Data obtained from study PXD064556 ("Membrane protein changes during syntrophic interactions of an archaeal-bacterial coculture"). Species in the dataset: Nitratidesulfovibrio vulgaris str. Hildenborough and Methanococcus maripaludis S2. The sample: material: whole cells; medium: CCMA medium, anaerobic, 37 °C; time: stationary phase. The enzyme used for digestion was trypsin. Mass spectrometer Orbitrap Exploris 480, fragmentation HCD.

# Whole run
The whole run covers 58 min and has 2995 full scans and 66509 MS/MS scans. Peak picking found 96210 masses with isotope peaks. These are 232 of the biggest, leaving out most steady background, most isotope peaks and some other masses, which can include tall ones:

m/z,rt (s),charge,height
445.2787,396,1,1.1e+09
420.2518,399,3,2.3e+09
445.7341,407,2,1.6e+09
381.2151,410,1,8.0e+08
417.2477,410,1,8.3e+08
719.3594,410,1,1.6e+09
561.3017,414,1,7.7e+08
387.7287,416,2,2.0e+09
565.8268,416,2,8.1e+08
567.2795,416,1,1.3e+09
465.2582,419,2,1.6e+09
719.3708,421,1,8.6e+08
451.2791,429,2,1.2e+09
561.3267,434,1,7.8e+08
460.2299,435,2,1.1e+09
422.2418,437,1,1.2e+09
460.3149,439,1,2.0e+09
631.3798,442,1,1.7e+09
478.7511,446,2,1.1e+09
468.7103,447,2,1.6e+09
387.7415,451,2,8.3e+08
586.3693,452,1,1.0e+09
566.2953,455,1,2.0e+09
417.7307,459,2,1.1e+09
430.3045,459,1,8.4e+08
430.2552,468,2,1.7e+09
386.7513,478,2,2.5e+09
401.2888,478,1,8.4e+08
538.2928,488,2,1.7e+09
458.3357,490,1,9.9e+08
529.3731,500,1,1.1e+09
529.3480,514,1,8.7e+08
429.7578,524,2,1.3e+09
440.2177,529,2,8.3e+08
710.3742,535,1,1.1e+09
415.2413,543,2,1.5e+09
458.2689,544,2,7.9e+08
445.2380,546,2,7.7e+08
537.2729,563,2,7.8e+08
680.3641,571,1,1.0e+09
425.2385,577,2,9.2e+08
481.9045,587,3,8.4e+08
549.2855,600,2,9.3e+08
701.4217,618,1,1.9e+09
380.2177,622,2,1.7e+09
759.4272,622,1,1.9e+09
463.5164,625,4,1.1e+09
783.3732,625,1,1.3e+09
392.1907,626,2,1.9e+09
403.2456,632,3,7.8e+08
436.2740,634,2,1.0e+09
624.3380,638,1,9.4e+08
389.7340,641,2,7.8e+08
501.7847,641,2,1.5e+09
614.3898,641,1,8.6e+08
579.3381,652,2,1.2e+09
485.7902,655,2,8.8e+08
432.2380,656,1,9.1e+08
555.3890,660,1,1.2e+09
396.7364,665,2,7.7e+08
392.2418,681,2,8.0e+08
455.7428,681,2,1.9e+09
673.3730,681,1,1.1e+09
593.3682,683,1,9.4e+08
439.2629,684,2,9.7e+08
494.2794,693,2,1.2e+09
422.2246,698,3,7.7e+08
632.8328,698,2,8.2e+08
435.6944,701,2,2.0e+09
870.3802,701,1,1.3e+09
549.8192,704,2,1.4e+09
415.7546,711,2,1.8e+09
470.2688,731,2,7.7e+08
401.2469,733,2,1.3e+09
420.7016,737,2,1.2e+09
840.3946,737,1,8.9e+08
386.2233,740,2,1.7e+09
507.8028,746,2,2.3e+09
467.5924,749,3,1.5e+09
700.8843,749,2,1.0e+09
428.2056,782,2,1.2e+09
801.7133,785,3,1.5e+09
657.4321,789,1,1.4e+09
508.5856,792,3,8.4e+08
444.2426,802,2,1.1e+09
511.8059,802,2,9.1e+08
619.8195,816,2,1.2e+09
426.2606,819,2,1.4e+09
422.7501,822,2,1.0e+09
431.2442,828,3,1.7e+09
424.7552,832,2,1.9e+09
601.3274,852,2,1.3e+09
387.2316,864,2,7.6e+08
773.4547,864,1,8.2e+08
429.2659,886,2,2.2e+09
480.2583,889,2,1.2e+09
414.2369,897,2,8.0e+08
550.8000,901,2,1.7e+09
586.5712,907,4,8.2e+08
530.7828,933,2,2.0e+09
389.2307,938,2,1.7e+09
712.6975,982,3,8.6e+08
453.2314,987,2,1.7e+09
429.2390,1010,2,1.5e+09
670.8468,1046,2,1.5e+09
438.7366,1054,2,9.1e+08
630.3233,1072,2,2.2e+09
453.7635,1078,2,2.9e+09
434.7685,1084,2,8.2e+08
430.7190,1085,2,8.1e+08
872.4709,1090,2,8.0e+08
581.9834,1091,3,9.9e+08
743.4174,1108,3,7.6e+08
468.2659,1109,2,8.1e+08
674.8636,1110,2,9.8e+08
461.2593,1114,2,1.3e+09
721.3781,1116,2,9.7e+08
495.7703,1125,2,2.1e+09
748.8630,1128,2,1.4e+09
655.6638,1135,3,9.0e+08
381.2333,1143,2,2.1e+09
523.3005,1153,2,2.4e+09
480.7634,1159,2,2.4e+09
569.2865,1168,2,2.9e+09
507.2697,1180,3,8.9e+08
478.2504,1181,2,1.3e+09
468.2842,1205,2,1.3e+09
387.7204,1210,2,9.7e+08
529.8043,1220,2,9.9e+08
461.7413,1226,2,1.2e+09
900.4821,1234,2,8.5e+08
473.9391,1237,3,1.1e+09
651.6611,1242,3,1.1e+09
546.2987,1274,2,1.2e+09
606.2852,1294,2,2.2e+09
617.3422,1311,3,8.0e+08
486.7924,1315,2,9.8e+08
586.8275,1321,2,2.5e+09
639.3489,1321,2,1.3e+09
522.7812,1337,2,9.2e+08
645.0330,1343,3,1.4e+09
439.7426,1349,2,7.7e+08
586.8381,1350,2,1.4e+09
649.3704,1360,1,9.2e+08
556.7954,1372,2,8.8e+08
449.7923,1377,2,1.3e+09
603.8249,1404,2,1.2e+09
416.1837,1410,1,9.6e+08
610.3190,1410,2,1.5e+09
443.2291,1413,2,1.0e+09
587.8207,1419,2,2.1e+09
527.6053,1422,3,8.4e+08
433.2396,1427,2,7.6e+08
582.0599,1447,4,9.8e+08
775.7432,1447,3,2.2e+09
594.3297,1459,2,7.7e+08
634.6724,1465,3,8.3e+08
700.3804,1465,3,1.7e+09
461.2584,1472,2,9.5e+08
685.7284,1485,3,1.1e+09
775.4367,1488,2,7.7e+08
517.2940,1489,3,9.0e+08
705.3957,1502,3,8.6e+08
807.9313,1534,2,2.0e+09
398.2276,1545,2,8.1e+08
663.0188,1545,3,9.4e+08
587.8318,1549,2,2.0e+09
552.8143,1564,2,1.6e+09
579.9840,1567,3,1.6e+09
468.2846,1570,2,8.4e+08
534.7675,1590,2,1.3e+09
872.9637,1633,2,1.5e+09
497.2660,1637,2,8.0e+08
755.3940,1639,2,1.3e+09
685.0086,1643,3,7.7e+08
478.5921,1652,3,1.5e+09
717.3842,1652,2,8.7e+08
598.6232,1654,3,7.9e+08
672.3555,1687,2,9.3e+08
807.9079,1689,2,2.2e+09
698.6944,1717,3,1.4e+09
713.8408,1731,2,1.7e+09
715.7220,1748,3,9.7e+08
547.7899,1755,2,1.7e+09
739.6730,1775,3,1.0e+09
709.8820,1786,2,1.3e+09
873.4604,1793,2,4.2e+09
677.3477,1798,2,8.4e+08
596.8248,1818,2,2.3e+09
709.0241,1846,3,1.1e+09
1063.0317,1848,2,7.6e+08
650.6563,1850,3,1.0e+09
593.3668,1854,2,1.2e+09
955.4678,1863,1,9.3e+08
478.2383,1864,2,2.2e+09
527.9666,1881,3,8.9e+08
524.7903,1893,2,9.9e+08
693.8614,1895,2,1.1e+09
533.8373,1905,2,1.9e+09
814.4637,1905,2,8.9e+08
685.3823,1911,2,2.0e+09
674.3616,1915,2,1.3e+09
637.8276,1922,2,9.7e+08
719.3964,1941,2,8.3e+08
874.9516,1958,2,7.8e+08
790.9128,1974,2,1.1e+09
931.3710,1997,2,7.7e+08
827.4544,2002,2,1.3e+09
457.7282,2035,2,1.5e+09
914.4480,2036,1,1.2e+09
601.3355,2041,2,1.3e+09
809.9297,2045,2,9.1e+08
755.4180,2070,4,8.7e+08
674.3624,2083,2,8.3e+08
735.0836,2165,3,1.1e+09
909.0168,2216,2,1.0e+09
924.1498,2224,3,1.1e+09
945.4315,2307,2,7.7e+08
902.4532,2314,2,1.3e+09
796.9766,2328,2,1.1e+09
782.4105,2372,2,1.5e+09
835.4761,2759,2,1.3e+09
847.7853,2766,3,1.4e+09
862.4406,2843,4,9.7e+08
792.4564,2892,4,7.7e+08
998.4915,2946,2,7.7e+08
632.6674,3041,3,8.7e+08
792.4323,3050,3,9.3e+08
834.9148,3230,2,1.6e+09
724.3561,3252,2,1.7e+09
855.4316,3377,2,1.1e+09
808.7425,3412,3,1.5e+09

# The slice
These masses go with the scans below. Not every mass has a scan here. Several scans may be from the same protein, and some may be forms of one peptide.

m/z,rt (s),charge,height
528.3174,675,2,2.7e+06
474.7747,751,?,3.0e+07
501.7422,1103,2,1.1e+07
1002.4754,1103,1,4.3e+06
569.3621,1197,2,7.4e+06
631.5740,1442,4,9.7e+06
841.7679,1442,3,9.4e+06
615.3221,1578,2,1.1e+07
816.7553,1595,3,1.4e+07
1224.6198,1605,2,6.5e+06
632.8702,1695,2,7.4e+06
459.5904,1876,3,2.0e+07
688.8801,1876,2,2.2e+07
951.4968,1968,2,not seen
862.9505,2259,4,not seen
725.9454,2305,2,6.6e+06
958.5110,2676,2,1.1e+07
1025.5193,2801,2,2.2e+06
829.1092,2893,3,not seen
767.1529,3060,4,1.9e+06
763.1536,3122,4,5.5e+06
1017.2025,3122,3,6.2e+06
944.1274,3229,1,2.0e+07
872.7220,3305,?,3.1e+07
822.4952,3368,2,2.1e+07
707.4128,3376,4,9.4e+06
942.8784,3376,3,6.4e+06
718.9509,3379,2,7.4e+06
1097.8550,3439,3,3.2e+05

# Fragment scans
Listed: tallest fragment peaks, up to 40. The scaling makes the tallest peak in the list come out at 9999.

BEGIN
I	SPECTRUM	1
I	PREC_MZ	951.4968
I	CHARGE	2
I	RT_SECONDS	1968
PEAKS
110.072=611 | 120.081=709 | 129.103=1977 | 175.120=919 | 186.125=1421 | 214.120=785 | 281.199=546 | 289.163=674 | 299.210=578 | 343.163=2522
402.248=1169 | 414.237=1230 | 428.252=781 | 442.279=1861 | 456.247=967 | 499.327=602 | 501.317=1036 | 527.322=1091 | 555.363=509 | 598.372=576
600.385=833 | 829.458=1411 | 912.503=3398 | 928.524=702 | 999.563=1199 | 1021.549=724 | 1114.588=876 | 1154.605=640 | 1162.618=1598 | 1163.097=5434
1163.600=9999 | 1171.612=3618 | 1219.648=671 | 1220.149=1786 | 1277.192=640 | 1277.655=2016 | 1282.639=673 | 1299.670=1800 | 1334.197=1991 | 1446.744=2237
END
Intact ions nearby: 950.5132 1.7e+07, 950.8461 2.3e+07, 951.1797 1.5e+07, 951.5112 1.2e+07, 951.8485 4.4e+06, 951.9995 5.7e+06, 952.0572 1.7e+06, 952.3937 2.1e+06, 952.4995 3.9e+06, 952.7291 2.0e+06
Ion assignments:
ion	m/z
y1	175.120
y2	289.163
y3	402.248
y4	501.317
y5	600.385
y7	829.458
y8	928.524
y9	999.563
y10	1114.588
y11	1171.612
y12	1299.670
y13	1446.744
b3	214.120
b4	343.163
b5	456.247
y12-NH3	1282.639
a3	186.125
a5	428.252
imm F	120.081
Best candidate: GGVEIFQGDAVNDVVINR
Chance of being right: 0.99
Protein: NAD kinase (nadK, Q72AV2, Nitratidesulfovibrio vulgaris)
Another precursor seems to contribute: GKLDIPADASREEVETLALNEPNVLR (3+), giving b3 299.210, b4 414.237, b5 527.322, y5 598.372

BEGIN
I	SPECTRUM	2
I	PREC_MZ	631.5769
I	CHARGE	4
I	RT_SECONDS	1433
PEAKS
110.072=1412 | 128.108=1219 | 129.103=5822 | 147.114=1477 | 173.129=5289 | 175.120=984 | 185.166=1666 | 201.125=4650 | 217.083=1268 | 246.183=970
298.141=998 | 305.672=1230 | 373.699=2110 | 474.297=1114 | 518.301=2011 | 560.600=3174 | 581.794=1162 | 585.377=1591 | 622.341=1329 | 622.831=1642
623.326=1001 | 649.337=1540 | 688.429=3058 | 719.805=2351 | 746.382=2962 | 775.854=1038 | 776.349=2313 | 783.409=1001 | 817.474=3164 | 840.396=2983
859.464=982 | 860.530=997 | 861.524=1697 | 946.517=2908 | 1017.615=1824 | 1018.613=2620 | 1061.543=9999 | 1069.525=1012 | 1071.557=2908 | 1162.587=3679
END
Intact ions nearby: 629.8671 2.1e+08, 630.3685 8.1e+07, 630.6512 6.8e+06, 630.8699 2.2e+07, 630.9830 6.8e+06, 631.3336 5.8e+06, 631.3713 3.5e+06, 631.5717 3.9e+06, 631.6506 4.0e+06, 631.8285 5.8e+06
Ion assignments:
ion	m/z
y1	175.120
y4	518.301
y5	649.337
y6++	373.699
y9	1071.557
imm H	110.072
Best candidate: HKGESVGADDQISKPDLPMLTER
Chance of being right: 0.90
Protein: Chemotaxis protein CheV (cheV-3, Q72DD7, Nitratidesulfovibrio vulgaris)

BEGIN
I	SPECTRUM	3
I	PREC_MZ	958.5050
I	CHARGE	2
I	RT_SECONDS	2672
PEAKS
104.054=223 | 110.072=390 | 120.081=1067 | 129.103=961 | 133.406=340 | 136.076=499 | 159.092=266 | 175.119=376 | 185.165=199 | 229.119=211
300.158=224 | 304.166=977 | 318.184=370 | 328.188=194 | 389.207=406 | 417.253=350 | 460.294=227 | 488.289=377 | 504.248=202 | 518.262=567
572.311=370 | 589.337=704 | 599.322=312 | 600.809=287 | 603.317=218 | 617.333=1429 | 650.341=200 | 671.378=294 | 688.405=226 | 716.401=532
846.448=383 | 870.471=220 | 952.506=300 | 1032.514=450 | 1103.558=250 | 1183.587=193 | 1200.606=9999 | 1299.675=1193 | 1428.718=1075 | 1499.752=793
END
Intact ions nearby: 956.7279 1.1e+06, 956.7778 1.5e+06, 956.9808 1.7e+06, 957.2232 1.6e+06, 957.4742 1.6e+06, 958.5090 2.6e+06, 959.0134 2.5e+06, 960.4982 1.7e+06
Ion assignments:
ion	m/z
y1	175.119
y5	589.337
y7	846.448
y9	1032.514
y10	1103.558
y11	1200.606
y11++	600.809
y12	1299.675
y12++	650.341
y13	1428.718
b3	304.166
b4	417.253
b5	488.289
b6	617.333
b7	716.401
b15	1499.752
y5-NH3	572.311
y11-NH3	1183.587
b6-H2O	599.322
a2	129.103
a5	460.294
a7	688.405
int(EV)	229.119
int(AEV)	300.158
int(GFL)	318.184
imm F	120.081
imm W	159.092
Best candidate: VGFLAEVPAGEWAATLER
Chance of being right: 0.99
Protein: NAD kinase (nadK, Q72AV2, Nitratidesulfovibrio vulgaris)

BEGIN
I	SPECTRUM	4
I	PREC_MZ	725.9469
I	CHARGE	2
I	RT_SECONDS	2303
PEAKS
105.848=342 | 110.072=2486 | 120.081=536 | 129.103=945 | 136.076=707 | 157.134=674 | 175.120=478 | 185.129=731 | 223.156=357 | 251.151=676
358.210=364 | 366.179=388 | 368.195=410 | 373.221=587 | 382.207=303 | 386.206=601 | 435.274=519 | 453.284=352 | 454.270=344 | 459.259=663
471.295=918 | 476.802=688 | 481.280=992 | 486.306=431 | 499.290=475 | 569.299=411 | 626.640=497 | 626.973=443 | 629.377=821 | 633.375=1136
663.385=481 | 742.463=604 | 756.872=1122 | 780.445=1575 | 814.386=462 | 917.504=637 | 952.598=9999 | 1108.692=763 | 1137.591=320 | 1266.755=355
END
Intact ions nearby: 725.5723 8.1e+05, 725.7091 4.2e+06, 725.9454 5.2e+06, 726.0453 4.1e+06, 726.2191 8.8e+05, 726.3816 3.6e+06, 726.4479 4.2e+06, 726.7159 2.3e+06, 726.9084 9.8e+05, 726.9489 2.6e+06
Ion assignments:
ion	m/z
y1	175.120
y6	629.377
y7	742.463
y9	952.598
y9++	476.802
y11	1108.692
y13	1266.755
b2	185.129
b6	499.290
b5-H2O	382.207
b6-H2O	481.280
a2	157.134
a6	471.295
Best candidate: LAGTGVPLLGINLGR
Chance of being right: 0.99
Protein: NAD kinase (nadK, Q72AV2, Nitratidesulfovibrio vulgaris)

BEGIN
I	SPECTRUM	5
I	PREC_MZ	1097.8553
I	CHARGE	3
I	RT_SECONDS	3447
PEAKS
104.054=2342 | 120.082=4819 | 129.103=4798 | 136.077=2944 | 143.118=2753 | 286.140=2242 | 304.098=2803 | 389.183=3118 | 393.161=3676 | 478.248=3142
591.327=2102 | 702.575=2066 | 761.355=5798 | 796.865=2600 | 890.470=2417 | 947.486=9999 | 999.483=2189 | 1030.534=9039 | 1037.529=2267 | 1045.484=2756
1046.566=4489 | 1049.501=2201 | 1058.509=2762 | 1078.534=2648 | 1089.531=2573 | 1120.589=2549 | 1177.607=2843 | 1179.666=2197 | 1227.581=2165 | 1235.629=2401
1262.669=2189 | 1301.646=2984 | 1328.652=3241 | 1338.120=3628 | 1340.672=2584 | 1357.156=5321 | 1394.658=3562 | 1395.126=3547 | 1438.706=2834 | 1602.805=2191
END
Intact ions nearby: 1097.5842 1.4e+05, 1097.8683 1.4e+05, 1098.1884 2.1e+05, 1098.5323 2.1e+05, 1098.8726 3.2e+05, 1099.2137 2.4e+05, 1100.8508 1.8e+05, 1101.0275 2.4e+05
Ion assignments: no ion series assigned
Best candidate: not identified

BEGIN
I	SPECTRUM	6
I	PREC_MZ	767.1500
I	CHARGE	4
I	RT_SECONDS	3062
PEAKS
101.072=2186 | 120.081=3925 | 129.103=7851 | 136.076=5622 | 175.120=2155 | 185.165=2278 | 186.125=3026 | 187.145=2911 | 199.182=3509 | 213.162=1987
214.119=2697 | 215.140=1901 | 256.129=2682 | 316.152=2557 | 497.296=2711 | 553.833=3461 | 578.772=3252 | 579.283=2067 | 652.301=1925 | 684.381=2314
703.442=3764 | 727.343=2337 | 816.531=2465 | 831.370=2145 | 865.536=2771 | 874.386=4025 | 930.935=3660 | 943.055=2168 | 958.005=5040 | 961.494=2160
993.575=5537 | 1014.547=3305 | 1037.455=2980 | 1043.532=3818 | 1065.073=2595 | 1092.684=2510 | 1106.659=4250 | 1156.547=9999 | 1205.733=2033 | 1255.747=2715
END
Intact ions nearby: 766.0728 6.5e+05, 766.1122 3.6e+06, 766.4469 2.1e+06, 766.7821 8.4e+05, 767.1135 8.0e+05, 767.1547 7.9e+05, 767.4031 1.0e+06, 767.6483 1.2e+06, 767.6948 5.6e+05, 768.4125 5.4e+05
Ion assignments:
ion	m/z
y1	175.120
y6	684.381
y10	1156.547
y10++	578.772
y11++	652.301
y15++	874.386
y16++	930.935
b9	993.575
b9++	497.296
b10	1106.659
b10++	553.833
b11	1205.733
y3-H2O++	186.125
int(ISD)	316.152
imm Q	101.072
Best candidate: KVPVNDIVQLVISDIEM[+15.9949]PEMDGHTLTR
Chance of being right: 0.90
Protein: Chemotaxis protein CheV (cheV-3, Q72DD7, Nitratidesulfovibrio vulgaris)

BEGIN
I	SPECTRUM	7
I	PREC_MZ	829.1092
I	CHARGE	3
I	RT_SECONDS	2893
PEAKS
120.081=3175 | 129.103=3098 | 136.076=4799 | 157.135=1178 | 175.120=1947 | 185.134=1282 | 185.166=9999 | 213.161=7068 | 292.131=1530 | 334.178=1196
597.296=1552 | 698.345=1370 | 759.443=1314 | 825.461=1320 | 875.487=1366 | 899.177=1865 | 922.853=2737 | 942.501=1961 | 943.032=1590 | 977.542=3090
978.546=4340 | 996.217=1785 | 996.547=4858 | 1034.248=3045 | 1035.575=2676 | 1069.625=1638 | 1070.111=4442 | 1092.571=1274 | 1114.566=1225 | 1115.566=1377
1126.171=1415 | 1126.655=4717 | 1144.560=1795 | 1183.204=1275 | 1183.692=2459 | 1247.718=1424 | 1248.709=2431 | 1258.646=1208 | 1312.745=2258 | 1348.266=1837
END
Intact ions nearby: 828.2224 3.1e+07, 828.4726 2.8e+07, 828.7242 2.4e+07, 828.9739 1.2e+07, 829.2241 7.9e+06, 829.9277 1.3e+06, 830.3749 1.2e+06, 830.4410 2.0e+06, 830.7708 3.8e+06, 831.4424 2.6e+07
Ion assignments:
ion	m/z
y1	175.120
y5	597.296
y6	698.345
y10	1114.566
b3++	185.134
b8	825.461
imm F	120.081
y10 isotope	1115.566
Best candidate: RLVNADGVFDGIITAIMTPGHMR picked at isotope +1
Chance of being right: 0.90
Protein: histidine kinase (DVU_3058, Q726P8, Nitratidesulfovibrio vulgaris)

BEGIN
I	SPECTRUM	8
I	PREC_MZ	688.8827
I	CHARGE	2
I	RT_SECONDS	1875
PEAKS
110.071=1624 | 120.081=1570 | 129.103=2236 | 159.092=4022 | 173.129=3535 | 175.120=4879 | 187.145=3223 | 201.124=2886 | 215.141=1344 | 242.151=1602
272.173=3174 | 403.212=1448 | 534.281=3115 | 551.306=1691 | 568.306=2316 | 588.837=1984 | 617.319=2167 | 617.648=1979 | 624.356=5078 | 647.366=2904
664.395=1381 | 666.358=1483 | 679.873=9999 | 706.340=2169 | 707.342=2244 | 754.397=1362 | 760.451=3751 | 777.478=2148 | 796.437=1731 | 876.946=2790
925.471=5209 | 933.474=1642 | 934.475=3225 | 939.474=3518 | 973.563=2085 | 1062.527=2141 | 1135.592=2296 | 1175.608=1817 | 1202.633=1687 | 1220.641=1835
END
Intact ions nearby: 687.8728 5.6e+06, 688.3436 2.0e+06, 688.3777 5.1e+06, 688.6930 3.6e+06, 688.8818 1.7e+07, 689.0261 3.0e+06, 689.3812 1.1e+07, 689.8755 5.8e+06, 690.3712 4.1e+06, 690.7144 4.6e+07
Ion assignments:
ion	m/z
y1	175.120
y4	551.306
y5	664.395
y6	777.478
y9++	588.837
y10++	624.356
b10	1202.633
y4-NH3	534.281
y5-NH3	647.366
y6-NH3	760.451
y8-NH3	973.563
prec-H2O++	679.873
imm W	159.092
Best candidate: EAWNVLLGYRR
Chance of being right: 0.99
Protein: Chemotaxis protein CheV (cheV-3, Q72DD7, Nitratidesulfovibrio vulgaris)

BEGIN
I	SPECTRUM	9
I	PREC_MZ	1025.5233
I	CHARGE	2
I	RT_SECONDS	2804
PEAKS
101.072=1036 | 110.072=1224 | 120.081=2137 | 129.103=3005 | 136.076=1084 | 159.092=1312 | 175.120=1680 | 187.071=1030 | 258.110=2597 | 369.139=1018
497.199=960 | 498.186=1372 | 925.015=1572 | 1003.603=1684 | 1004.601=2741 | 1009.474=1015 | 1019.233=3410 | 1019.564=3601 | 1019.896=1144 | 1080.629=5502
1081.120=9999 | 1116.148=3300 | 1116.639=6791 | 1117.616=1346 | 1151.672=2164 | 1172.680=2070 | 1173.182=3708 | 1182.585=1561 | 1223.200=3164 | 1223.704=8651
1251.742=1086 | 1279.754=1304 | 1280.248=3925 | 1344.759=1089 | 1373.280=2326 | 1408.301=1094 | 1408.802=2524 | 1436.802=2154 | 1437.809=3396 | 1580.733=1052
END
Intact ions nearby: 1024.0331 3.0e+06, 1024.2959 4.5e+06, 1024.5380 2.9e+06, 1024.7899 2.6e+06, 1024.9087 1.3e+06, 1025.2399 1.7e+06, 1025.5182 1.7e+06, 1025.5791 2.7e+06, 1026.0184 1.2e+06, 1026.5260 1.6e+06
Ion assignments:
ion	m/z
y1	175.120
y10	1182.585
y14	1580.733
imm F	120.081
Best candidate: LVGLSPDDAPASLESFFER
Chance of being right: 0.60
Alternatives: QTMREQM[+15.9949]LATTQRHFR [0.15]
Protein: histidine kinase (DVU_3058, Q726P8, Nitratidesulfovibrio vulgaris), if the peptide is right

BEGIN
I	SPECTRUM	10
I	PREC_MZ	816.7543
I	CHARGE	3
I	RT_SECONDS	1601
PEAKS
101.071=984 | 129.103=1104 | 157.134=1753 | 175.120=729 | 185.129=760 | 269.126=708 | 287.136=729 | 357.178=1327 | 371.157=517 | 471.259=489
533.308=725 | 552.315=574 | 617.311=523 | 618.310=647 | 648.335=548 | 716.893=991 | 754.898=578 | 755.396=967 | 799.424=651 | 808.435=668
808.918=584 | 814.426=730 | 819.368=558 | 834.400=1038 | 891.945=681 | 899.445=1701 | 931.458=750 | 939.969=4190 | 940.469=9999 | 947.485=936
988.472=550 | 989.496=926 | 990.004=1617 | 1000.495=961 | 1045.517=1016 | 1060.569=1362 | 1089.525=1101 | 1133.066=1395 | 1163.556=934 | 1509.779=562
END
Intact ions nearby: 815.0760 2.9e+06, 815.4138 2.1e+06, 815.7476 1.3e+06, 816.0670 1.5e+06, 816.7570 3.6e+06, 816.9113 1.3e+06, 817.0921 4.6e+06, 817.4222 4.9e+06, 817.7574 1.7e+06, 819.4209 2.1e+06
Ion assignments:
ion	m/z
y1	175.120
y5	533.308
y6	648.335
y8	834.400
y9	947.485
y10	1060.569
y14++	754.898
y18++	939.969
y19++	989.496
b2	185.129
b5	471.259
y18-NH3++	931.458
b6-H2O	552.315
b16-NH3++	799.424
a2	157.134
int(GTQ-H2O)	269.126
int(GTQ)	287.136
int(PSGE)	371.157
imm Q	101.071
y14++ isotope	755.396
y19++ isotope	990.004
Best candidate: AIGTQVPSGEPDHVLIADDSASIR
Chance of being right: 0.90
Protein: Chemotaxis protein CheV (cheV-3, Q72DD7, Nitratidesulfovibrio vulgaris)

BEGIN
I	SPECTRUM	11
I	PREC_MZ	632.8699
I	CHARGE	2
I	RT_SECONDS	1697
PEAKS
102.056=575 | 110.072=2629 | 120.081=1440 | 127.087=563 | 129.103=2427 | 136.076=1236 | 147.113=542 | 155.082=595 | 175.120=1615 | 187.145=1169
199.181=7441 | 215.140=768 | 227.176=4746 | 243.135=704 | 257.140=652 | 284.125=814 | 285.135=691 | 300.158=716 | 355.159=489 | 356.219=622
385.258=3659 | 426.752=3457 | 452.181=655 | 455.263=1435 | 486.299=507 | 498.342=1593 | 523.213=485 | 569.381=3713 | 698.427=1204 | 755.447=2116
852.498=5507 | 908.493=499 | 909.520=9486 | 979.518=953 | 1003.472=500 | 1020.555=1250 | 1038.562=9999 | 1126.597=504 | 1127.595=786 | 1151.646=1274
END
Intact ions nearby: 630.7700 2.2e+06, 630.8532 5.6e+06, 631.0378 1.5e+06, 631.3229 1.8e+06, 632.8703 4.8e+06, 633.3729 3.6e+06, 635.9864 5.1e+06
Ion assignments:
ion	m/z
y1	175.120
y3	385.258
y4	498.342
y5	569.381
y6	698.427
y7	755.447
y8	852.498
y8++	426.752
y9	909.520
y9++	455.263
y10	1038.562
y11	1151.646
b2	227.176
b3	356.219
y10-H2O	1020.555
a2	199.181
int(GP-CO)	127.087
int(GP)	155.082
int(LE-CO)	215.140
int(LE)	243.135
int(EGP)	284.125
int(LEG)	300.158
imm E	102.056
Best candidate: ILEGPGEALPLR
Chance of being right: 0.99
Protein: NAD kinase (nadK, Q72AV2, Nitratidesulfovibrio vulgaris)

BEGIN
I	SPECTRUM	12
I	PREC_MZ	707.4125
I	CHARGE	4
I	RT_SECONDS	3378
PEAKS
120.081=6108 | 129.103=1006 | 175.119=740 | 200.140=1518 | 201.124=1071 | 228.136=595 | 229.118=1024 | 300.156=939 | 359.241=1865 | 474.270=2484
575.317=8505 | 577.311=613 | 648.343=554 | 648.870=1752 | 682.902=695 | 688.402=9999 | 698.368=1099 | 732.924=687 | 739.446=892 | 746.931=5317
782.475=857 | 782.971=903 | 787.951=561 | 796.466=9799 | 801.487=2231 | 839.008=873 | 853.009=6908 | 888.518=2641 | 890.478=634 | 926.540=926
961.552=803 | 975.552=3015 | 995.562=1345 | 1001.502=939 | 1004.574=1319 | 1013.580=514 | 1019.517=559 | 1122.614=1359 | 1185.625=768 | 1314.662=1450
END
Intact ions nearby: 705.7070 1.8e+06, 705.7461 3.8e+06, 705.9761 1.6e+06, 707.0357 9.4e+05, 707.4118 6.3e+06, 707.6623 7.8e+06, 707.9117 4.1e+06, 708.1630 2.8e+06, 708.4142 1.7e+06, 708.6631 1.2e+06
Ion assignments:
ion	m/z
y1	175.119
y3	359.241
y4	474.270
y5	575.317
y6	688.402
y7	801.487
y8	888.518
y9	975.552
y10	1122.614
b2	228.136
b11++	648.870
b13++	746.931
b14++	796.466
b15++	853.009
b16++	926.540
b18++	1013.580
b14-NH3++	787.951
b17-NH3++	961.552
b18-H2O++	1004.574
a2	200.140
int(SI)	201.124
int(DAL)	300.156
imm F	120.081
Best candidate: NIKDDSILQRLPVVLFSSLITDALR
Chance of being right: 0.99
Protein: Chemotaxis protein CheV (cheV-3, Q72DD7, Nitratidesulfovibrio vulgaris)

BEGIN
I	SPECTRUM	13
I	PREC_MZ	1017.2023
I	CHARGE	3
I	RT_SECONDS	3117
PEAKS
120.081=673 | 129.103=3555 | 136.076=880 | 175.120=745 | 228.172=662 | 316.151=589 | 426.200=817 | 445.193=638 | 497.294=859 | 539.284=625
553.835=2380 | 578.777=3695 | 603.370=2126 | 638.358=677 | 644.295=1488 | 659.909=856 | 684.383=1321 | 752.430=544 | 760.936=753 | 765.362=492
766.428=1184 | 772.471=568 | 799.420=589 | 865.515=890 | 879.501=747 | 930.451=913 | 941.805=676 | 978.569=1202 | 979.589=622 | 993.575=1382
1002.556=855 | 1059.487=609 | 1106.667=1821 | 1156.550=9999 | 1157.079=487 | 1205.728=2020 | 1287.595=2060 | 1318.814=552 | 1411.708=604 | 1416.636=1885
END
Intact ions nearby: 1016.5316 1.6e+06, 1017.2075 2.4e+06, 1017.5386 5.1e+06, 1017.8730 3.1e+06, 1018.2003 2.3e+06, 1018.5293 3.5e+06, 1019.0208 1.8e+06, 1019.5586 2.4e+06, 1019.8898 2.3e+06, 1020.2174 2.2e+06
Compared with scan 6, this peptide measures about 15.99 Da lighter. Recurring here: that scan's b9++, b10, b10++, b11, y1, y6, y10 and y10++. Moved by the same mass, divided by the ion's charge: scan 6's y11++ to 644.295.
Ion assignments:
ion	m/z
y1	175.120
y6	684.383
y7	799.420
y8	930.451
y9	1059.487
y10	1156.550
y10++	578.777
y11	1287.595
y11++	644.295
y12	1416.636
y13++	765.362
y25++	1411.708
b2	228.172
b8	865.515
b9	993.575
b9++	497.294
b10	1106.667
b10++	553.835
b11	1205.728
b11++	603.370
b12	1318.814
b12++	659.909
b14++	760.936
b14-NH3++	752.430
int(ISD)	316.151
int(PVND)	426.200
int(SDIE)	445.193
int(PVNDI)	539.284
int(PVNDIV)	638.358
Best candidate: KVPVNDIVQLVISDIEMPEMDGHTLTR
Chance of being right: 0.99
Protein: Chemotaxis protein CheV (cheV-3, Q72DD7, Nitratidesulfovibrio vulgaris)

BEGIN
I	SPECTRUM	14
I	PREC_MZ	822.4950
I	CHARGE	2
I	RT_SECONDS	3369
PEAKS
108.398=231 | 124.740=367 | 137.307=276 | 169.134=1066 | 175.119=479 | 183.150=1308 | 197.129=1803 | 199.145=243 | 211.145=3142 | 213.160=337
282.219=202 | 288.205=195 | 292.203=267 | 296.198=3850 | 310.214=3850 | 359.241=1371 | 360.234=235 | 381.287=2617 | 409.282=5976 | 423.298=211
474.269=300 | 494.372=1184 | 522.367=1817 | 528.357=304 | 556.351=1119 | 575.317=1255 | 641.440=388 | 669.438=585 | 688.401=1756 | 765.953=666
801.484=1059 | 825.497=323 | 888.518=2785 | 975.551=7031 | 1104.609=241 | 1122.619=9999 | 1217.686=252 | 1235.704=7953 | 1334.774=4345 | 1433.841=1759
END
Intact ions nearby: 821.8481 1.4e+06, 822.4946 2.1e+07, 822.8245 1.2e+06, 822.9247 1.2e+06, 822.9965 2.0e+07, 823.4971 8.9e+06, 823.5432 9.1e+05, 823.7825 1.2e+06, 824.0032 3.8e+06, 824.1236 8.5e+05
Against scan 12, the neutral mass is about 1182.65 Da lighter. Recurring here: scan 12's y3, y4, y5, y6, y7, y8, y9 and y10.
Ion assignments:
ion	m/z
y1	175.119
y2	288.205
y3	359.241
y4	474.269
y5	575.317
y6	688.401
y7	801.484
y8	888.518
y9	975.551
y10	1122.619
y11	1235.704
y12	1334.774
y13	1433.841
y14++	765.953
b2	211.145
b3	310.214
b4	409.282
b5	522.367
b6	669.438
y10-H2O	1104.609
y11-H2O	1217.686
b3-H2O	292.203
b8-H2O	825.497
a2	183.150
a3	282.219
a4	381.287
a5	494.372
a6	641.440
int(PV-CO)	169.134
int(PV)	197.129
int(VV)	199.145
int(VL)	213.160
int(PVV)	296.198
int(PVVLF)	556.351
Best candidate: LPVVLFSSLITDALR
Chance of being right: 0.99
Protein: Chemotaxis protein CheV (cheV-3, Q72DD7, Nitratidesulfovibrio vulgaris)

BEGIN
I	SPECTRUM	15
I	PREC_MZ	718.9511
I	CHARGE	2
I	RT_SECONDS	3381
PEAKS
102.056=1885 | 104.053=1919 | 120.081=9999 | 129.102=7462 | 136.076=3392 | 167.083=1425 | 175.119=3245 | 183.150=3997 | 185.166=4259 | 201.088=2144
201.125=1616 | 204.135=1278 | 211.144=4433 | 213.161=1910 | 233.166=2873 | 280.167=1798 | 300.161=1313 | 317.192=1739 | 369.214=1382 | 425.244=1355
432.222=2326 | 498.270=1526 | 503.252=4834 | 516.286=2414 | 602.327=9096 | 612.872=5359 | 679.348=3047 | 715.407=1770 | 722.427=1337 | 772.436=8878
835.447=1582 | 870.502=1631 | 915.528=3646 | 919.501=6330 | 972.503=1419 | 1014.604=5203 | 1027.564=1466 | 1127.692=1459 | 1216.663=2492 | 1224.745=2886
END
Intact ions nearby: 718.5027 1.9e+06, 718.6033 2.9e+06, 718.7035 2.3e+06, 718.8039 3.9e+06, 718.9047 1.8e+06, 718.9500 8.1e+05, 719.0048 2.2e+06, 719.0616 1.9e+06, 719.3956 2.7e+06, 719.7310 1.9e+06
Ion assignments:
ion	m/z
y2	204.135
y8	915.528
y9	1014.604
y10	1127.692
y11	1224.745
y11++	612.872
b2	213.161
y1-H2O	129.102
a2	185.166
int(PLVD)	425.244
Best candidate: VLPLVDLALWLGK
Chance of being right: 0.90
Protein: Chemotaxis protein CheV (cheV-3, Q72DD7, Nitratidesulfovibrio vulgaris)

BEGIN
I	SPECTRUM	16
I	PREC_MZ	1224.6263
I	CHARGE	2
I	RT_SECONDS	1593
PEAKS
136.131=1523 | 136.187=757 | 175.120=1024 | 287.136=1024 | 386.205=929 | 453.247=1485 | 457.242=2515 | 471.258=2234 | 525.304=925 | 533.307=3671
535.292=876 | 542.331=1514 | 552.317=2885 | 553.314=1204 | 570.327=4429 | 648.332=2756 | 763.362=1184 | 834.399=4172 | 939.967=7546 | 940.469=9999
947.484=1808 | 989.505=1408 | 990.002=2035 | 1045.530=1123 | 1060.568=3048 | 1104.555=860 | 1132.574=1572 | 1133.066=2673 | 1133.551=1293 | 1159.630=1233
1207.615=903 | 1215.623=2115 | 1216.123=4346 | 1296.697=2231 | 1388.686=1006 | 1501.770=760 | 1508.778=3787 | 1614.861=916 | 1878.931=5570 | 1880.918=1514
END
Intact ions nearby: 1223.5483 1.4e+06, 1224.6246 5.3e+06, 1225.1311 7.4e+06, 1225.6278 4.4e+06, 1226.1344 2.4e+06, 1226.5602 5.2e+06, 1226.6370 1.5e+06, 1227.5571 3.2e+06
Same neutral mass as scan 10, in a different charge state and at about the same time. The peaks in common include scan 10's y1, y5, y6, y8, y9, y10, y18++ and y19++.
Ion assignments:
ion	m/z
y1	175.120
y5	533.307
y6	648.332
y7	763.362
y8	834.399
y9	947.484
y10	1060.568
y11	1159.630
y12	1296.697
y14	1508.778
y18	1878.931
y18++	939.967
y19++	989.505
y22++	1132.574
b5	471.258
b6	570.327
b10	940.469
b14	1388.686
b15	1501.770
b16	1614.861
b5-H2O	453.247
b6-H2O	552.317
a6	542.331
prec-H2O++	1215.623
prec-NH3++	1216.123
int(GTQ)	287.136
int(GTQV)	386.205
y19++ isotope	990.002
y22++ isotope	1133.066
Best candidate: AIGTQVPSGEPDHVLIADDSASIR
Chance of being right: 0.99
Protein: Chemotaxis protein CheV (cheV-3, Q72DD7, Nitratidesulfovibrio vulgaris)

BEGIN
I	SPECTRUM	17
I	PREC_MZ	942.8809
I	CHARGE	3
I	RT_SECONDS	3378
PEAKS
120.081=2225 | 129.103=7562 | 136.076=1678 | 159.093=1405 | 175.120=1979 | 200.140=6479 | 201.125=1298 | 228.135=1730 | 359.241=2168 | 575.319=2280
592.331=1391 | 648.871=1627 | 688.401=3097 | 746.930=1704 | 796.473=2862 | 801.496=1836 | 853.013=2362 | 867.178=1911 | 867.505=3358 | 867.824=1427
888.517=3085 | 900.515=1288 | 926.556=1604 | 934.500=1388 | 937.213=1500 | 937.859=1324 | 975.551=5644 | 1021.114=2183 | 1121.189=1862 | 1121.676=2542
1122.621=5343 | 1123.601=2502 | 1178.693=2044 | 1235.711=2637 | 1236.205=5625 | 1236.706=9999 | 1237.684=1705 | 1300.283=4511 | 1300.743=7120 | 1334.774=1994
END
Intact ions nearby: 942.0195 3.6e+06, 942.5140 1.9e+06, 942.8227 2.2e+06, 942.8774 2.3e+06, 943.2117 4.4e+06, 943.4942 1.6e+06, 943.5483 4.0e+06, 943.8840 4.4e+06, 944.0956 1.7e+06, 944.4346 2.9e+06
The same neutral mass as scan 12, at another charge and at about the same time. The peaks in common include that scan's y1, y3, y5, y6, y7, y8, y9 and y10.
Ion assignments:
ion	m/z
y1	175.120
y3	359.241
y5	575.319
y6	688.401
y7	801.496
y8	888.517
y9	975.551
y10	1122.621
y11	1235.711
y12	1334.774
y18++	1021.114
y20++	1121.189
y21++	1178.693
y22++	1236.205
b2	228.135
b10++	592.331
b11++	648.871
b13++	746.930
b14++	796.473
b15++	853.013
b16++	926.556
a2	200.140
prec-NH3+++	937.213
int(SI)	201.125
imm F	120.081
y22++ isotope	1236.706
Best candidate: NIKDDSILQRLPVVLFSSLITDALR
Chance of being right: 0.99
Protein: Chemotaxis protein CheV (cheV-3, Q72DD7, Nitratidesulfovibrio vulgaris)

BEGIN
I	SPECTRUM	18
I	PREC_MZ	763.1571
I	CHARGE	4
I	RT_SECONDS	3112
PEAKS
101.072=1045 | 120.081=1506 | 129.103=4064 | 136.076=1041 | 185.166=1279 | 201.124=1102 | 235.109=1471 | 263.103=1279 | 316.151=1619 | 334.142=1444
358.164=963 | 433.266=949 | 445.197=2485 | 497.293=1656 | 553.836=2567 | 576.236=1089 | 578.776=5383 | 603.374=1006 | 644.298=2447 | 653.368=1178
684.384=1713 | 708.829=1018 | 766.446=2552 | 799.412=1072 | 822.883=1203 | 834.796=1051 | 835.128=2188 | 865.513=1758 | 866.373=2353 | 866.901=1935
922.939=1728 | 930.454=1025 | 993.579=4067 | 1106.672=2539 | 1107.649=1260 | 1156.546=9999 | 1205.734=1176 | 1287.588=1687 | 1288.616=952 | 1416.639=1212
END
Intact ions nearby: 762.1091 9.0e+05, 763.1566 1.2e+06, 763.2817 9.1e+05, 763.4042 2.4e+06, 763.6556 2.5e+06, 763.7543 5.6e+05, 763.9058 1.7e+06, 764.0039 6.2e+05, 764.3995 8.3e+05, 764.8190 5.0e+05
The same neutral mass as scan 13, at another charge and at about the same time. Shared peaks include that scan's y6, y7, y8, y10, y10++, y11, y11++ and y12.
Ion assignments:
ion	m/z
y6	684.384
y7	799.412
y8	930.454
y10	1156.546
y10++	578.776
y11	1287.588
y11++	644.298
y12	1416.639
y12++	708.829
y14++	822.883
y16++	922.939
b6	653.368
b7	766.446
b8	865.513
b8++	433.266
b9	993.579
b9++	497.293
b10	1106.672
b10++	553.836
b11	1205.734
b11++	603.374
int(IS)	201.124
int(ISD)	316.151
int(DIE)	358.164
int(SDIE)	445.197
imm Q	101.072
Best candidate: KVPVNDIVQLVISDIEMPEMDGHTLTR
Chance of being right: 0.99
Protein: Chemotaxis protein CheV (cheV-3, Q72DD7, Nitratidesulfovibrio vulgaris)

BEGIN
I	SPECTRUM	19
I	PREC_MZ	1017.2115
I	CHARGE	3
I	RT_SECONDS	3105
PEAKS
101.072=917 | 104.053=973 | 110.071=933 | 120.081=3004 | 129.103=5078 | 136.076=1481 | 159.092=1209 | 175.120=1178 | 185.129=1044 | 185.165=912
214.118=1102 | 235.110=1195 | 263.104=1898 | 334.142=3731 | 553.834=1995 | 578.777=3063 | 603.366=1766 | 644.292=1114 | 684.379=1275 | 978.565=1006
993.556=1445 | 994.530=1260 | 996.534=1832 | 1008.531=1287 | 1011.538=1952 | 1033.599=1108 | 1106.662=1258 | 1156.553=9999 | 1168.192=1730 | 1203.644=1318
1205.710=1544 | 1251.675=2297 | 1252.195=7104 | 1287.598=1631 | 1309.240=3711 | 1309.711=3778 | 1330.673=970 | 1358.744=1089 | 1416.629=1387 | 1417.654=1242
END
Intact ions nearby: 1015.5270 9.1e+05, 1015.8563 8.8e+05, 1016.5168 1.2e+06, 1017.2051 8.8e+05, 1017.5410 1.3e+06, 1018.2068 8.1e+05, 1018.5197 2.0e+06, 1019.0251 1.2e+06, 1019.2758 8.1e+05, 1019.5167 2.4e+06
Same neutral mass as scan 18, in a different charge state and at about the same time. Recurring here: scan 18's b11, b11++, y6, y10, y10++, y11, y11++ and y12.
Ion assignments:
ion	m/z
y1	175.120
y6	684.379
y10	1156.553
y10++	578.777
y11	1287.598
y11++	644.292
y12	1416.629
b9	993.556
b10	1106.662
b10++	553.834
b11	1205.710
b11++	603.366
prec-NH3+++	1011.538
imm Q	101.072
imm M	104.053
imm H	110.071
Best candidate: KVPVNDIVQLVISDIEMPEMDGHTLTR
Chance of being right: 0.90
Protein: Chemotaxis protein CheV (cheV-3, Q72DD7, Nitratidesulfovibrio vulgaris)

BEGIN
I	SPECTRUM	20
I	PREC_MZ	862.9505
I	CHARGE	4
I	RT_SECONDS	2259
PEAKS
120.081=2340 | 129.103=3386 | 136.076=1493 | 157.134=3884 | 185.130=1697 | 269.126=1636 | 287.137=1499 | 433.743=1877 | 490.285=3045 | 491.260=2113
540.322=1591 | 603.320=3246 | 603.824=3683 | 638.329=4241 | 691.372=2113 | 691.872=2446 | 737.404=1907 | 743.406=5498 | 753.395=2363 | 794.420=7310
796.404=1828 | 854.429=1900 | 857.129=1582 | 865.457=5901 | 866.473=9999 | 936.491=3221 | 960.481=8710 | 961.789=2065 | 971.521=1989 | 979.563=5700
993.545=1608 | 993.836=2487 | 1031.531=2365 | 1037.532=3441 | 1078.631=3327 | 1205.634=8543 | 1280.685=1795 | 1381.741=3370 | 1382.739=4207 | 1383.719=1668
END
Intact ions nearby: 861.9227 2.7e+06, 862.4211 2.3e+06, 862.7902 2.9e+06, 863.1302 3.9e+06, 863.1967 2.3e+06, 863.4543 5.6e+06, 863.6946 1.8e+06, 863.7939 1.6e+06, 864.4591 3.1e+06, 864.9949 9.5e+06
Ion assignments:
ion	m/z
y4	490.285
y27+++	960.481
b2	185.130
b11	1037.532
y1-H2O	129.103
a2	157.134
Best candidate: AIGTQVPSGEPDHVLIADDSASIRNMIGNTLEK
Chance of being right: 0.60
Protein: Chemotaxis protein CheV (cheV-3, Q72DD7, Nitratidesulfovibrio vulgaris), if the peptide is right
Another precursor seems to contribute: EARPDLALIVSDTPATAAGVFTTNR (3+), giving y4 491.260, y5 638.329, y7 794.420, y8 865.457, b8 866.473, y9 936.491, b9 979.563, b10 1078.631, y12 1205.634, b12 1280.685, b13 1381.741

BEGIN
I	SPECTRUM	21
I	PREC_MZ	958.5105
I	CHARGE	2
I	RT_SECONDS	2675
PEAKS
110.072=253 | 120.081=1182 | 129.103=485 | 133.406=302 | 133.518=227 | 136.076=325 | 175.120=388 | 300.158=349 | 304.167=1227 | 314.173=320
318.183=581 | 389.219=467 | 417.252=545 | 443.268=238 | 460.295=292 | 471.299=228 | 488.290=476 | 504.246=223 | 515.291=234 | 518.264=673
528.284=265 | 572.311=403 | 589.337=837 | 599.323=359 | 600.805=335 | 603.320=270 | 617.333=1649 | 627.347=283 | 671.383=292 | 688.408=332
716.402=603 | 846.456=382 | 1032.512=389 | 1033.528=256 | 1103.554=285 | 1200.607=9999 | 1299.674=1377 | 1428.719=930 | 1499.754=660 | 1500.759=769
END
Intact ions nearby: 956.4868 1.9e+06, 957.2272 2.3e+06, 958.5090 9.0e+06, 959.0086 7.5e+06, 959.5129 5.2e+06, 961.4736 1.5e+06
Same precursor as scan 3 and at about the same time. Recurring here: that scan's y5, y7, y9, y10, y11, y11++, y12 and y13.
Ion assignments:
ion	m/z
y1	175.120
y5	589.337
y7	846.456
y9	1032.512
y10	1103.554
y11	1200.607
y11++	600.805
y12	1299.674
y13	1428.719
b3	304.167
b4	417.252
b5	488.290
b6	617.333
b7	716.402
b15	1499.754
y5-NH3	572.311
b6-H2O	599.323
a2	129.103
a5	460.295
a7	688.408
int(AEV)	300.158
int(LAE)	314.173
int(GFL)	318.183
int(GFLA)	389.219
imm F	120.081
b15 isotope	1500.759
Best candidate: VGFLAEVPAGEWAATLER
Chance of being right: 0.99
Protein: NAD kinase (nadK, Q72AV2, Nitratidesulfovibrio vulgaris)

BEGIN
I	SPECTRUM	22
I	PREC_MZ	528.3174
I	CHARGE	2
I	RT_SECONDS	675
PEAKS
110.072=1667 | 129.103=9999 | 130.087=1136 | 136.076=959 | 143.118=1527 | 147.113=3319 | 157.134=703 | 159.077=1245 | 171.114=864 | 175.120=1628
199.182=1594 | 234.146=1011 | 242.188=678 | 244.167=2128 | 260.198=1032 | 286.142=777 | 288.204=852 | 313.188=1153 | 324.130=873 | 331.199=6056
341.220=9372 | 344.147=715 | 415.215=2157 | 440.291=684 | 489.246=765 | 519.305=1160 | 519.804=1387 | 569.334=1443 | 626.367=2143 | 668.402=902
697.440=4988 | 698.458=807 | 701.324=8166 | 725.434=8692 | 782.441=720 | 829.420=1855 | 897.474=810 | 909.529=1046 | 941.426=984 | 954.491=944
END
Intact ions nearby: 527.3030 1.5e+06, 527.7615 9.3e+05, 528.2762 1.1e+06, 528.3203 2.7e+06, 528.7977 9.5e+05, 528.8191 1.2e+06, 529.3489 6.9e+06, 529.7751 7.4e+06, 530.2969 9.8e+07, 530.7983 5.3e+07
Ion assignments:
ion	m/z
y1	147.113
y2	234.146
y3	331.199
b5	569.334
b6	626.367
b7	725.434
b9	909.529
y1-H2O	129.103
y1-NH3	130.087
y3-H2O	313.188
a7	697.440
prec-H2O++	519.305
prec-NH3++	519.804
Best candidate: RPTITGVPSK
Chance of being right: 0.95
Protein: Chemotaxis protein CheV (cheV-3, Q72DD7, Nitratidesulfovibrio vulgaris)
Another precursor seems to contribute: TGDNVEVPPK (2+), giving b2 159.077, y2 244.167, y3 341.220, y4 440.291, y6 668.402, y7 782.441, y8 897.474, y9 954.491

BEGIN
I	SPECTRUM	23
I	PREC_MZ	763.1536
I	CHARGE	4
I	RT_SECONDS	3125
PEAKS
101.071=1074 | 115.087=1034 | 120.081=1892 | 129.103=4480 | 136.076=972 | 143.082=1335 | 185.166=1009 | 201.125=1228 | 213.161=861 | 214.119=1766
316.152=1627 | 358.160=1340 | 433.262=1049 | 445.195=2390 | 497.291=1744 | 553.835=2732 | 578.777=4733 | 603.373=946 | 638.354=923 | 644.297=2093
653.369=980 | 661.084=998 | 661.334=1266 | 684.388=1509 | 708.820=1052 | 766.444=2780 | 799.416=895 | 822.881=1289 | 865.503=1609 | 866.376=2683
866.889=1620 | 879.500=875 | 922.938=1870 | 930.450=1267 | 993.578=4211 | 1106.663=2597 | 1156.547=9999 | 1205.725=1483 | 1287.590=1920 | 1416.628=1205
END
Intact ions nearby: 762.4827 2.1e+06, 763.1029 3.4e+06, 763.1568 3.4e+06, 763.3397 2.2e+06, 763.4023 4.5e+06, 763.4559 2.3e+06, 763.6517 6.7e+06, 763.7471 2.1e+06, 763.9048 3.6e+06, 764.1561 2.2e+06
The same neutral mass as scan 13, at another charge and at about the same time. Shared peaks include scan 13's y6, y7, y8, y10, y10++, y11, y11++ and y12.
Ion assignments:
ion	m/z
y6	684.388
y7	799.416
y8	930.450
y10	1156.547
y10++	578.777
y11	1287.590
y11++	644.297
y12	1416.628
y12++	708.820
y14++	822.881
y15++	866.376
y16++	922.938
b6	653.369
b7	766.444
b8	865.503
b8++	433.262
b9	993.578
b9++	497.291
b10	1106.663
b10++	553.835
b11	1205.725
b11++	603.373
int(IV-CO)	185.166
int(IS)	201.125
int(IV)	213.161
int(VN)	214.119
int(ISD)	316.152
int(SDIE)	445.195
int(PVNDIV)	638.354
imm Q	101.071
Best candidate: KVPVNDIVQLVISDIEMPEMDGHTLTR
Chance of being right: 0.99
Protein: Chemotaxis protein CheV (cheV-3, Q72DD7, Nitratidesulfovibrio vulgaris)

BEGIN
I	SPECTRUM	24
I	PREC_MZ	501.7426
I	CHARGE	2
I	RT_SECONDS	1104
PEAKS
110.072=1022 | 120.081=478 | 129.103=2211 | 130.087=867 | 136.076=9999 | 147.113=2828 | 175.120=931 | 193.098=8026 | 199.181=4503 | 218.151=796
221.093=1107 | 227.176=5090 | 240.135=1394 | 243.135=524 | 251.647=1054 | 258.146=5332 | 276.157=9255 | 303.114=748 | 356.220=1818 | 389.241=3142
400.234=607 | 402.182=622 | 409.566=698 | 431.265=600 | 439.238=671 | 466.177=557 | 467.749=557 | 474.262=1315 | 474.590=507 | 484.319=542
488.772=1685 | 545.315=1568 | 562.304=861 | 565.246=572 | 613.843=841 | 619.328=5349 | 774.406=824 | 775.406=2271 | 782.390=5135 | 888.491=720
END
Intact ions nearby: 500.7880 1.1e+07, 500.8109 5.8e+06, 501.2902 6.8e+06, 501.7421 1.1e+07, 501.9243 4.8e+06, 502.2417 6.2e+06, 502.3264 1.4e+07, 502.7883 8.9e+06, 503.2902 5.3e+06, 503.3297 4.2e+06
Ion assignments:
ion	m/z
y1	147.113
y2	218.151
y4	431.265
y5	562.304
y6	619.328
y7	782.390
b2	221.093
y1-H2O	129.103
y1-NH3	130.087
a2	193.098
int(GMN)	303.114
int(GMNV)	402.182
int(YGMN)	466.177
imm Y	136.076
Best candidate: GYYGMNVAK
Chance of being right: 0.99
Protein: Chemotaxis protein CheV (cheV-3, Q72DD7, Nitratidesulfovibrio vulgaris)

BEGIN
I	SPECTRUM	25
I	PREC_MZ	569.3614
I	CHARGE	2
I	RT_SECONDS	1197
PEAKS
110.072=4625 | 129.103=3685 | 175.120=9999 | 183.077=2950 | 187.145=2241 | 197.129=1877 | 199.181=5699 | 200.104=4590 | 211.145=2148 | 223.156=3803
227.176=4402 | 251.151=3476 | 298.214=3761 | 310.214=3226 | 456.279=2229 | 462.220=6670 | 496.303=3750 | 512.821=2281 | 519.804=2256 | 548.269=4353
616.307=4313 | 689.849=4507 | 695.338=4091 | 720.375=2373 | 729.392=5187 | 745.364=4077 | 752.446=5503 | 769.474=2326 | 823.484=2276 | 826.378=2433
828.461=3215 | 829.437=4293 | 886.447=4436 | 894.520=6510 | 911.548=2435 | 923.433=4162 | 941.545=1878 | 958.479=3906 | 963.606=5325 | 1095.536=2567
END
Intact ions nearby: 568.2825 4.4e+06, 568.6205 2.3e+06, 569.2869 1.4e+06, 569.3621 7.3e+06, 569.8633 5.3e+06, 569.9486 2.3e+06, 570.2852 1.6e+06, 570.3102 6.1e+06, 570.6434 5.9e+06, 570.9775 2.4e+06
Ion assignments:
ion	m/z
y1	175.120
y6	769.474
y8	911.548
y8++	456.279
y9++	512.821
b2	227.176
b3	298.214
b9	963.606
y6-NH3	752.446
y7-NH3	823.484
y8-NH3	894.520
a2	199.181
Best candidate: LLAAPLRVER
Chance of being right: 0.90
Protein: NAD kinase (nadK, Q72AV2, Nitratidesulfovibrio vulgaris)
Another precursor seems to contribute: AQEPSVHEAFDHALR (3+), giving b2 200.104, y4 496.303, y7 829.437, y8 958.479, y9 1095.536

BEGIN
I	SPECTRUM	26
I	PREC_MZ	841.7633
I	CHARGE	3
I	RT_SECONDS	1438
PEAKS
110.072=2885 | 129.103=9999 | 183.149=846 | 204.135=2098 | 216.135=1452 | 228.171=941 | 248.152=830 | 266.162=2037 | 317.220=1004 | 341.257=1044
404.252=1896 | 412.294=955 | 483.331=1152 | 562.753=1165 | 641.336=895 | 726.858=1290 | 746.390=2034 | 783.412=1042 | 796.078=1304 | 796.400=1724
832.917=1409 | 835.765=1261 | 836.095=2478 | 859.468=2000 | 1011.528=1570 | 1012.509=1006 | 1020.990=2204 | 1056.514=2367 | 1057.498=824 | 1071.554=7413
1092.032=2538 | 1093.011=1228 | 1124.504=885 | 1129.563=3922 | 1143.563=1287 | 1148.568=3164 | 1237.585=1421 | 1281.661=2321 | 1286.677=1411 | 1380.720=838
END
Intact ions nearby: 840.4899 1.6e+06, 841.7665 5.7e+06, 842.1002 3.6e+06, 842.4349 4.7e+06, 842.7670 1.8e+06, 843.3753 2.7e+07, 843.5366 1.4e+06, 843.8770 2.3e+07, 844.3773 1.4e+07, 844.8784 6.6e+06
Ion assignments:
ion	m/z
y6	746.390
y7	859.468
y9	1071.554
y11	1286.677
y21++	1129.563
y22+++	796.078
b2	266.162
b11	1124.504
b11++	562.753
b12	1237.585
b14++	726.858
y20-H2O++	1092.032
b2-H2O	248.152
prec-H2O+++	835.765
prec-NH3+++	836.095
int(SK)	216.135
imm H	110.072
Best candidate: HKGESVGADDQISKPDLPMLTER
Chance of being right: 0.90
Protein: Chemotaxis protein CheV (cheV-3, Q72DD7, Nitratidesulfovibrio vulgaris)

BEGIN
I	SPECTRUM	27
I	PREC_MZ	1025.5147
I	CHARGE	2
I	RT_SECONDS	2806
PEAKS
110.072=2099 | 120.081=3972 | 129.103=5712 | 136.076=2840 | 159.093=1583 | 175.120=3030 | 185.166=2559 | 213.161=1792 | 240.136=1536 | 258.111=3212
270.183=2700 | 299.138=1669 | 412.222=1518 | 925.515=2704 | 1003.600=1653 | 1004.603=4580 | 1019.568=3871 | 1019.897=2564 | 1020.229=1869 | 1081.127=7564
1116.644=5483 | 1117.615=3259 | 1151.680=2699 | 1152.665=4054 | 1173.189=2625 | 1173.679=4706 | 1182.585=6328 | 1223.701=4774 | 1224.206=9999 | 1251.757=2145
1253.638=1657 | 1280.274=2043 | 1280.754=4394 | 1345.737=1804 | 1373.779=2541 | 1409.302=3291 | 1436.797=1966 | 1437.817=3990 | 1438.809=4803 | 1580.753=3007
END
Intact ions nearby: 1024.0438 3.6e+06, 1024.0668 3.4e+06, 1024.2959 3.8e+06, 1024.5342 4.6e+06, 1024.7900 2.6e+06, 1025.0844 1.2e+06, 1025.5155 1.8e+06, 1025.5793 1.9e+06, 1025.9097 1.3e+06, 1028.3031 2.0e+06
Ion assignments:
ion	m/z
y1	175.120
y10	1182.585
b2	213.161
b3	270.183
a2	185.166
imm F	120.081
Best candidate: LVGLSPDDAPASLESFFER
Chance of being right: 0.90
Protein: histidine kinase (DVU_3058, Q726P8, Nitratidesulfovibrio vulgaris)

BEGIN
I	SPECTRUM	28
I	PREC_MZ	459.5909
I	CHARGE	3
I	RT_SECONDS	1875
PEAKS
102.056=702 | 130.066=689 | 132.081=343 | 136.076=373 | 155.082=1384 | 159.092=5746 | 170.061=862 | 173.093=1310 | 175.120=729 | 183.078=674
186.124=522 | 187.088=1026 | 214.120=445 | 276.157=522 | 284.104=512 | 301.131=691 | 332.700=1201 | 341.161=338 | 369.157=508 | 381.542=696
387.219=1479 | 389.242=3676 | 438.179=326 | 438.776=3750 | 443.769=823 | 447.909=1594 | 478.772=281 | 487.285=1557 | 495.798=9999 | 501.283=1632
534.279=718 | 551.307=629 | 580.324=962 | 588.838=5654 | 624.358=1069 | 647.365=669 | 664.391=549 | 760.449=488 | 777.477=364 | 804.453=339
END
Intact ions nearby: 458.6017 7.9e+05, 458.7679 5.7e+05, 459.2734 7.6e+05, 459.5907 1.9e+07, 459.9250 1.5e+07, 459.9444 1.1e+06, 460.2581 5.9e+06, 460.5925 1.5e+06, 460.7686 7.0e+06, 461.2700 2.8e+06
The same neutral mass as scan 8, at another charge and at about the same time. Recurring here: that scan's y1, y4, y5, y6, y9++ and y10++.
Ion assignments:
ion	m/z
y1	175.120
y4	551.307
y4++	276.157
y5	664.391
y5++	332.700
y6	777.477
y6++	389.242
y7++	438.776
y8++	495.798
y9++	588.838
y10++	624.358
y4-NH3	534.279
y5-NH3	647.365
y6-NH3	760.449
y8-NH3++	487.285
y9-NH3++	580.324
b2-H2O	183.078
b3-H2O	369.157
a1	102.056
a2	173.093
int(NV-CO)	186.124
int(NV)	214.120
int(WN)	301.131
imm Y	136.076
imm W	159.092
Best candidate: EAWNVLLGYRR
Chance of being right: 0.99
Protein: Chemotaxis protein CheV (cheV-3, Q72DD7, Nitratidesulfovibrio vulgaris)

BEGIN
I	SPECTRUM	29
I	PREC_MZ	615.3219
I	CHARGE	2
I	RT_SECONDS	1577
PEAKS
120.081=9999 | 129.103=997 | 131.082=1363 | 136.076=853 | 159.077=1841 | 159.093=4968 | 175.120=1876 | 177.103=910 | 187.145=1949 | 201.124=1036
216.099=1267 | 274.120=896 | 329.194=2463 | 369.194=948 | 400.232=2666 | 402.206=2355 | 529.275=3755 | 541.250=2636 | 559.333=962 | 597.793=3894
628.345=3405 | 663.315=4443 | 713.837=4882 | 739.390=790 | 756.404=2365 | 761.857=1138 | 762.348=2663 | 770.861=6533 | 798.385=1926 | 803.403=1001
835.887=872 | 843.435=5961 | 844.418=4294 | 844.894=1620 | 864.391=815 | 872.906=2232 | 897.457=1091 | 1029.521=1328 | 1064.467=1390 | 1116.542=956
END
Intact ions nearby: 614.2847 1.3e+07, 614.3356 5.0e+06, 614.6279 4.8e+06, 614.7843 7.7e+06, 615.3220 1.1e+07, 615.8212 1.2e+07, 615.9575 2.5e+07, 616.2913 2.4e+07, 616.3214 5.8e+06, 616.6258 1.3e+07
Ion assignments:
ion	m/z
y1	175.120
y3	329.194
y4	400.232
y5	529.275
y6	628.345
y7	756.404
y8	843.435
y9	1029.521
y10	1116.542
b2	201.124
b3-H2O	369.194
imm W	159.093
Best candidate: LSWSQVEAPGR
Chance of being right: 0.99
Protein: Chemotaxis protein CheV (cheV-3, Q72DD7, Nitratidesulfovibrio vulgaris)

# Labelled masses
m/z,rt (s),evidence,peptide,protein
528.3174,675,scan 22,RPTITGVPSK,cheV-3
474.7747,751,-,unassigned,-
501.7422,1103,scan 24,GYYGMNVAK,cheV-3
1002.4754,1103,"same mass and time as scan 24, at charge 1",GYYGMNVAK,cheV-3
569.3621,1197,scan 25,LLAAPLRVER,nadK
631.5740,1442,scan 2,HKGESVGADDQISKPDLPMLTER,cheV-3
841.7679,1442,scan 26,HKGESVGADDQISKPDLPMLTER,cheV-3
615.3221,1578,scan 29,LSWSQVEAPGR,cheV-3
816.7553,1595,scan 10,AIGTQVPSGEPDHVLIADDSASIR,cheV-3
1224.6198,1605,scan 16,AIGTQVPSGEPDHVLIADDSASIR,cheV-3
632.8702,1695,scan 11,ILEGPGEALPLR,nadK
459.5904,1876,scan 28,EAWNVLLGYRR,cheV-3
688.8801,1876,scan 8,EAWNVLLGYRR,cheV-3
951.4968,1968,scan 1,GGVEIFQGDAVNDVVINR,nadK
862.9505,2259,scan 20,AIGTQVPSGEPDHVLIADDSASIRNMIGNTLEK (uncertain),"cheV-3, if the peptide is right"
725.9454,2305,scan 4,LAGTGVPLLGINLGR,nadK
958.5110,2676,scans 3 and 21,VGFLAEVPAGEWAATLER,nadK
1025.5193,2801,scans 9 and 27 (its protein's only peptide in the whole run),LVGLSPDDAPASLESFFER,histidine kinase (Q726P8) (rests on one peptide)
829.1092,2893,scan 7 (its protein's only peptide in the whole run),RLVNADGVFDGIITAIMTPGHMR picked at isotope +1,histidine kinase (Q726P8) (rests on one peptide)
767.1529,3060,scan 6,KVPVNDIVQLVISDIEM[+15.9949]PEMDGHTLTR,cheV-3
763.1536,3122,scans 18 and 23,KVPVNDIVQLVISDIEMPEMDGHTLTR,cheV-3
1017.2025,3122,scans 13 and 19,KVPVNDIVQLVISDIEMPEMDGHTLTR,cheV-3
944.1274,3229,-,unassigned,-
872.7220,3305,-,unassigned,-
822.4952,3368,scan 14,LPVVLFSSLITDALR,cheV-3
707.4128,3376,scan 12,NIKDDSILQRLPVVLFSSLITDALR,cheV-3
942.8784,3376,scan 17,NIKDDSILQRLPVVLFSSLITDALR,cheV-3
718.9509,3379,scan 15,VLPLVDLALWLGK,cheV-3
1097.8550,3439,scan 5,unassigned,-

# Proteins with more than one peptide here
- Scans 1, 3, 4, 11, 21 and 25: 5 peptides of NAD kinase (nadK, Q72AV2, Nitratidesulfovibrio vulgaris). These scans cover residues 38-49, 74-116 and 127-144 of its 299 residues.
- Scans 2, 6, 8, 10, 12, 13, 14, 15, 16, 17, 18, 19, 22, 23, 24, 26, 28 and 29: 10 peptides of Chemotaxis protein CheV (cheV-3, Q72DD7, Nitratidesulfovibrio vulgaris). These scans cover residues 34-42, 49-58, 73-85, 118-128, 174-197, 219-229 and 235-309 of its 320 residues. Scan 20 may belong here too.
- Scans 7 and 27: 2 peptides of histidine kinase (DVU_3058, Q726P8, Nitratidesulfovibrio vulgaris). These scans cover residues 177-199 and 486-504 of its 1223 residues. Scan 9 may belong here too.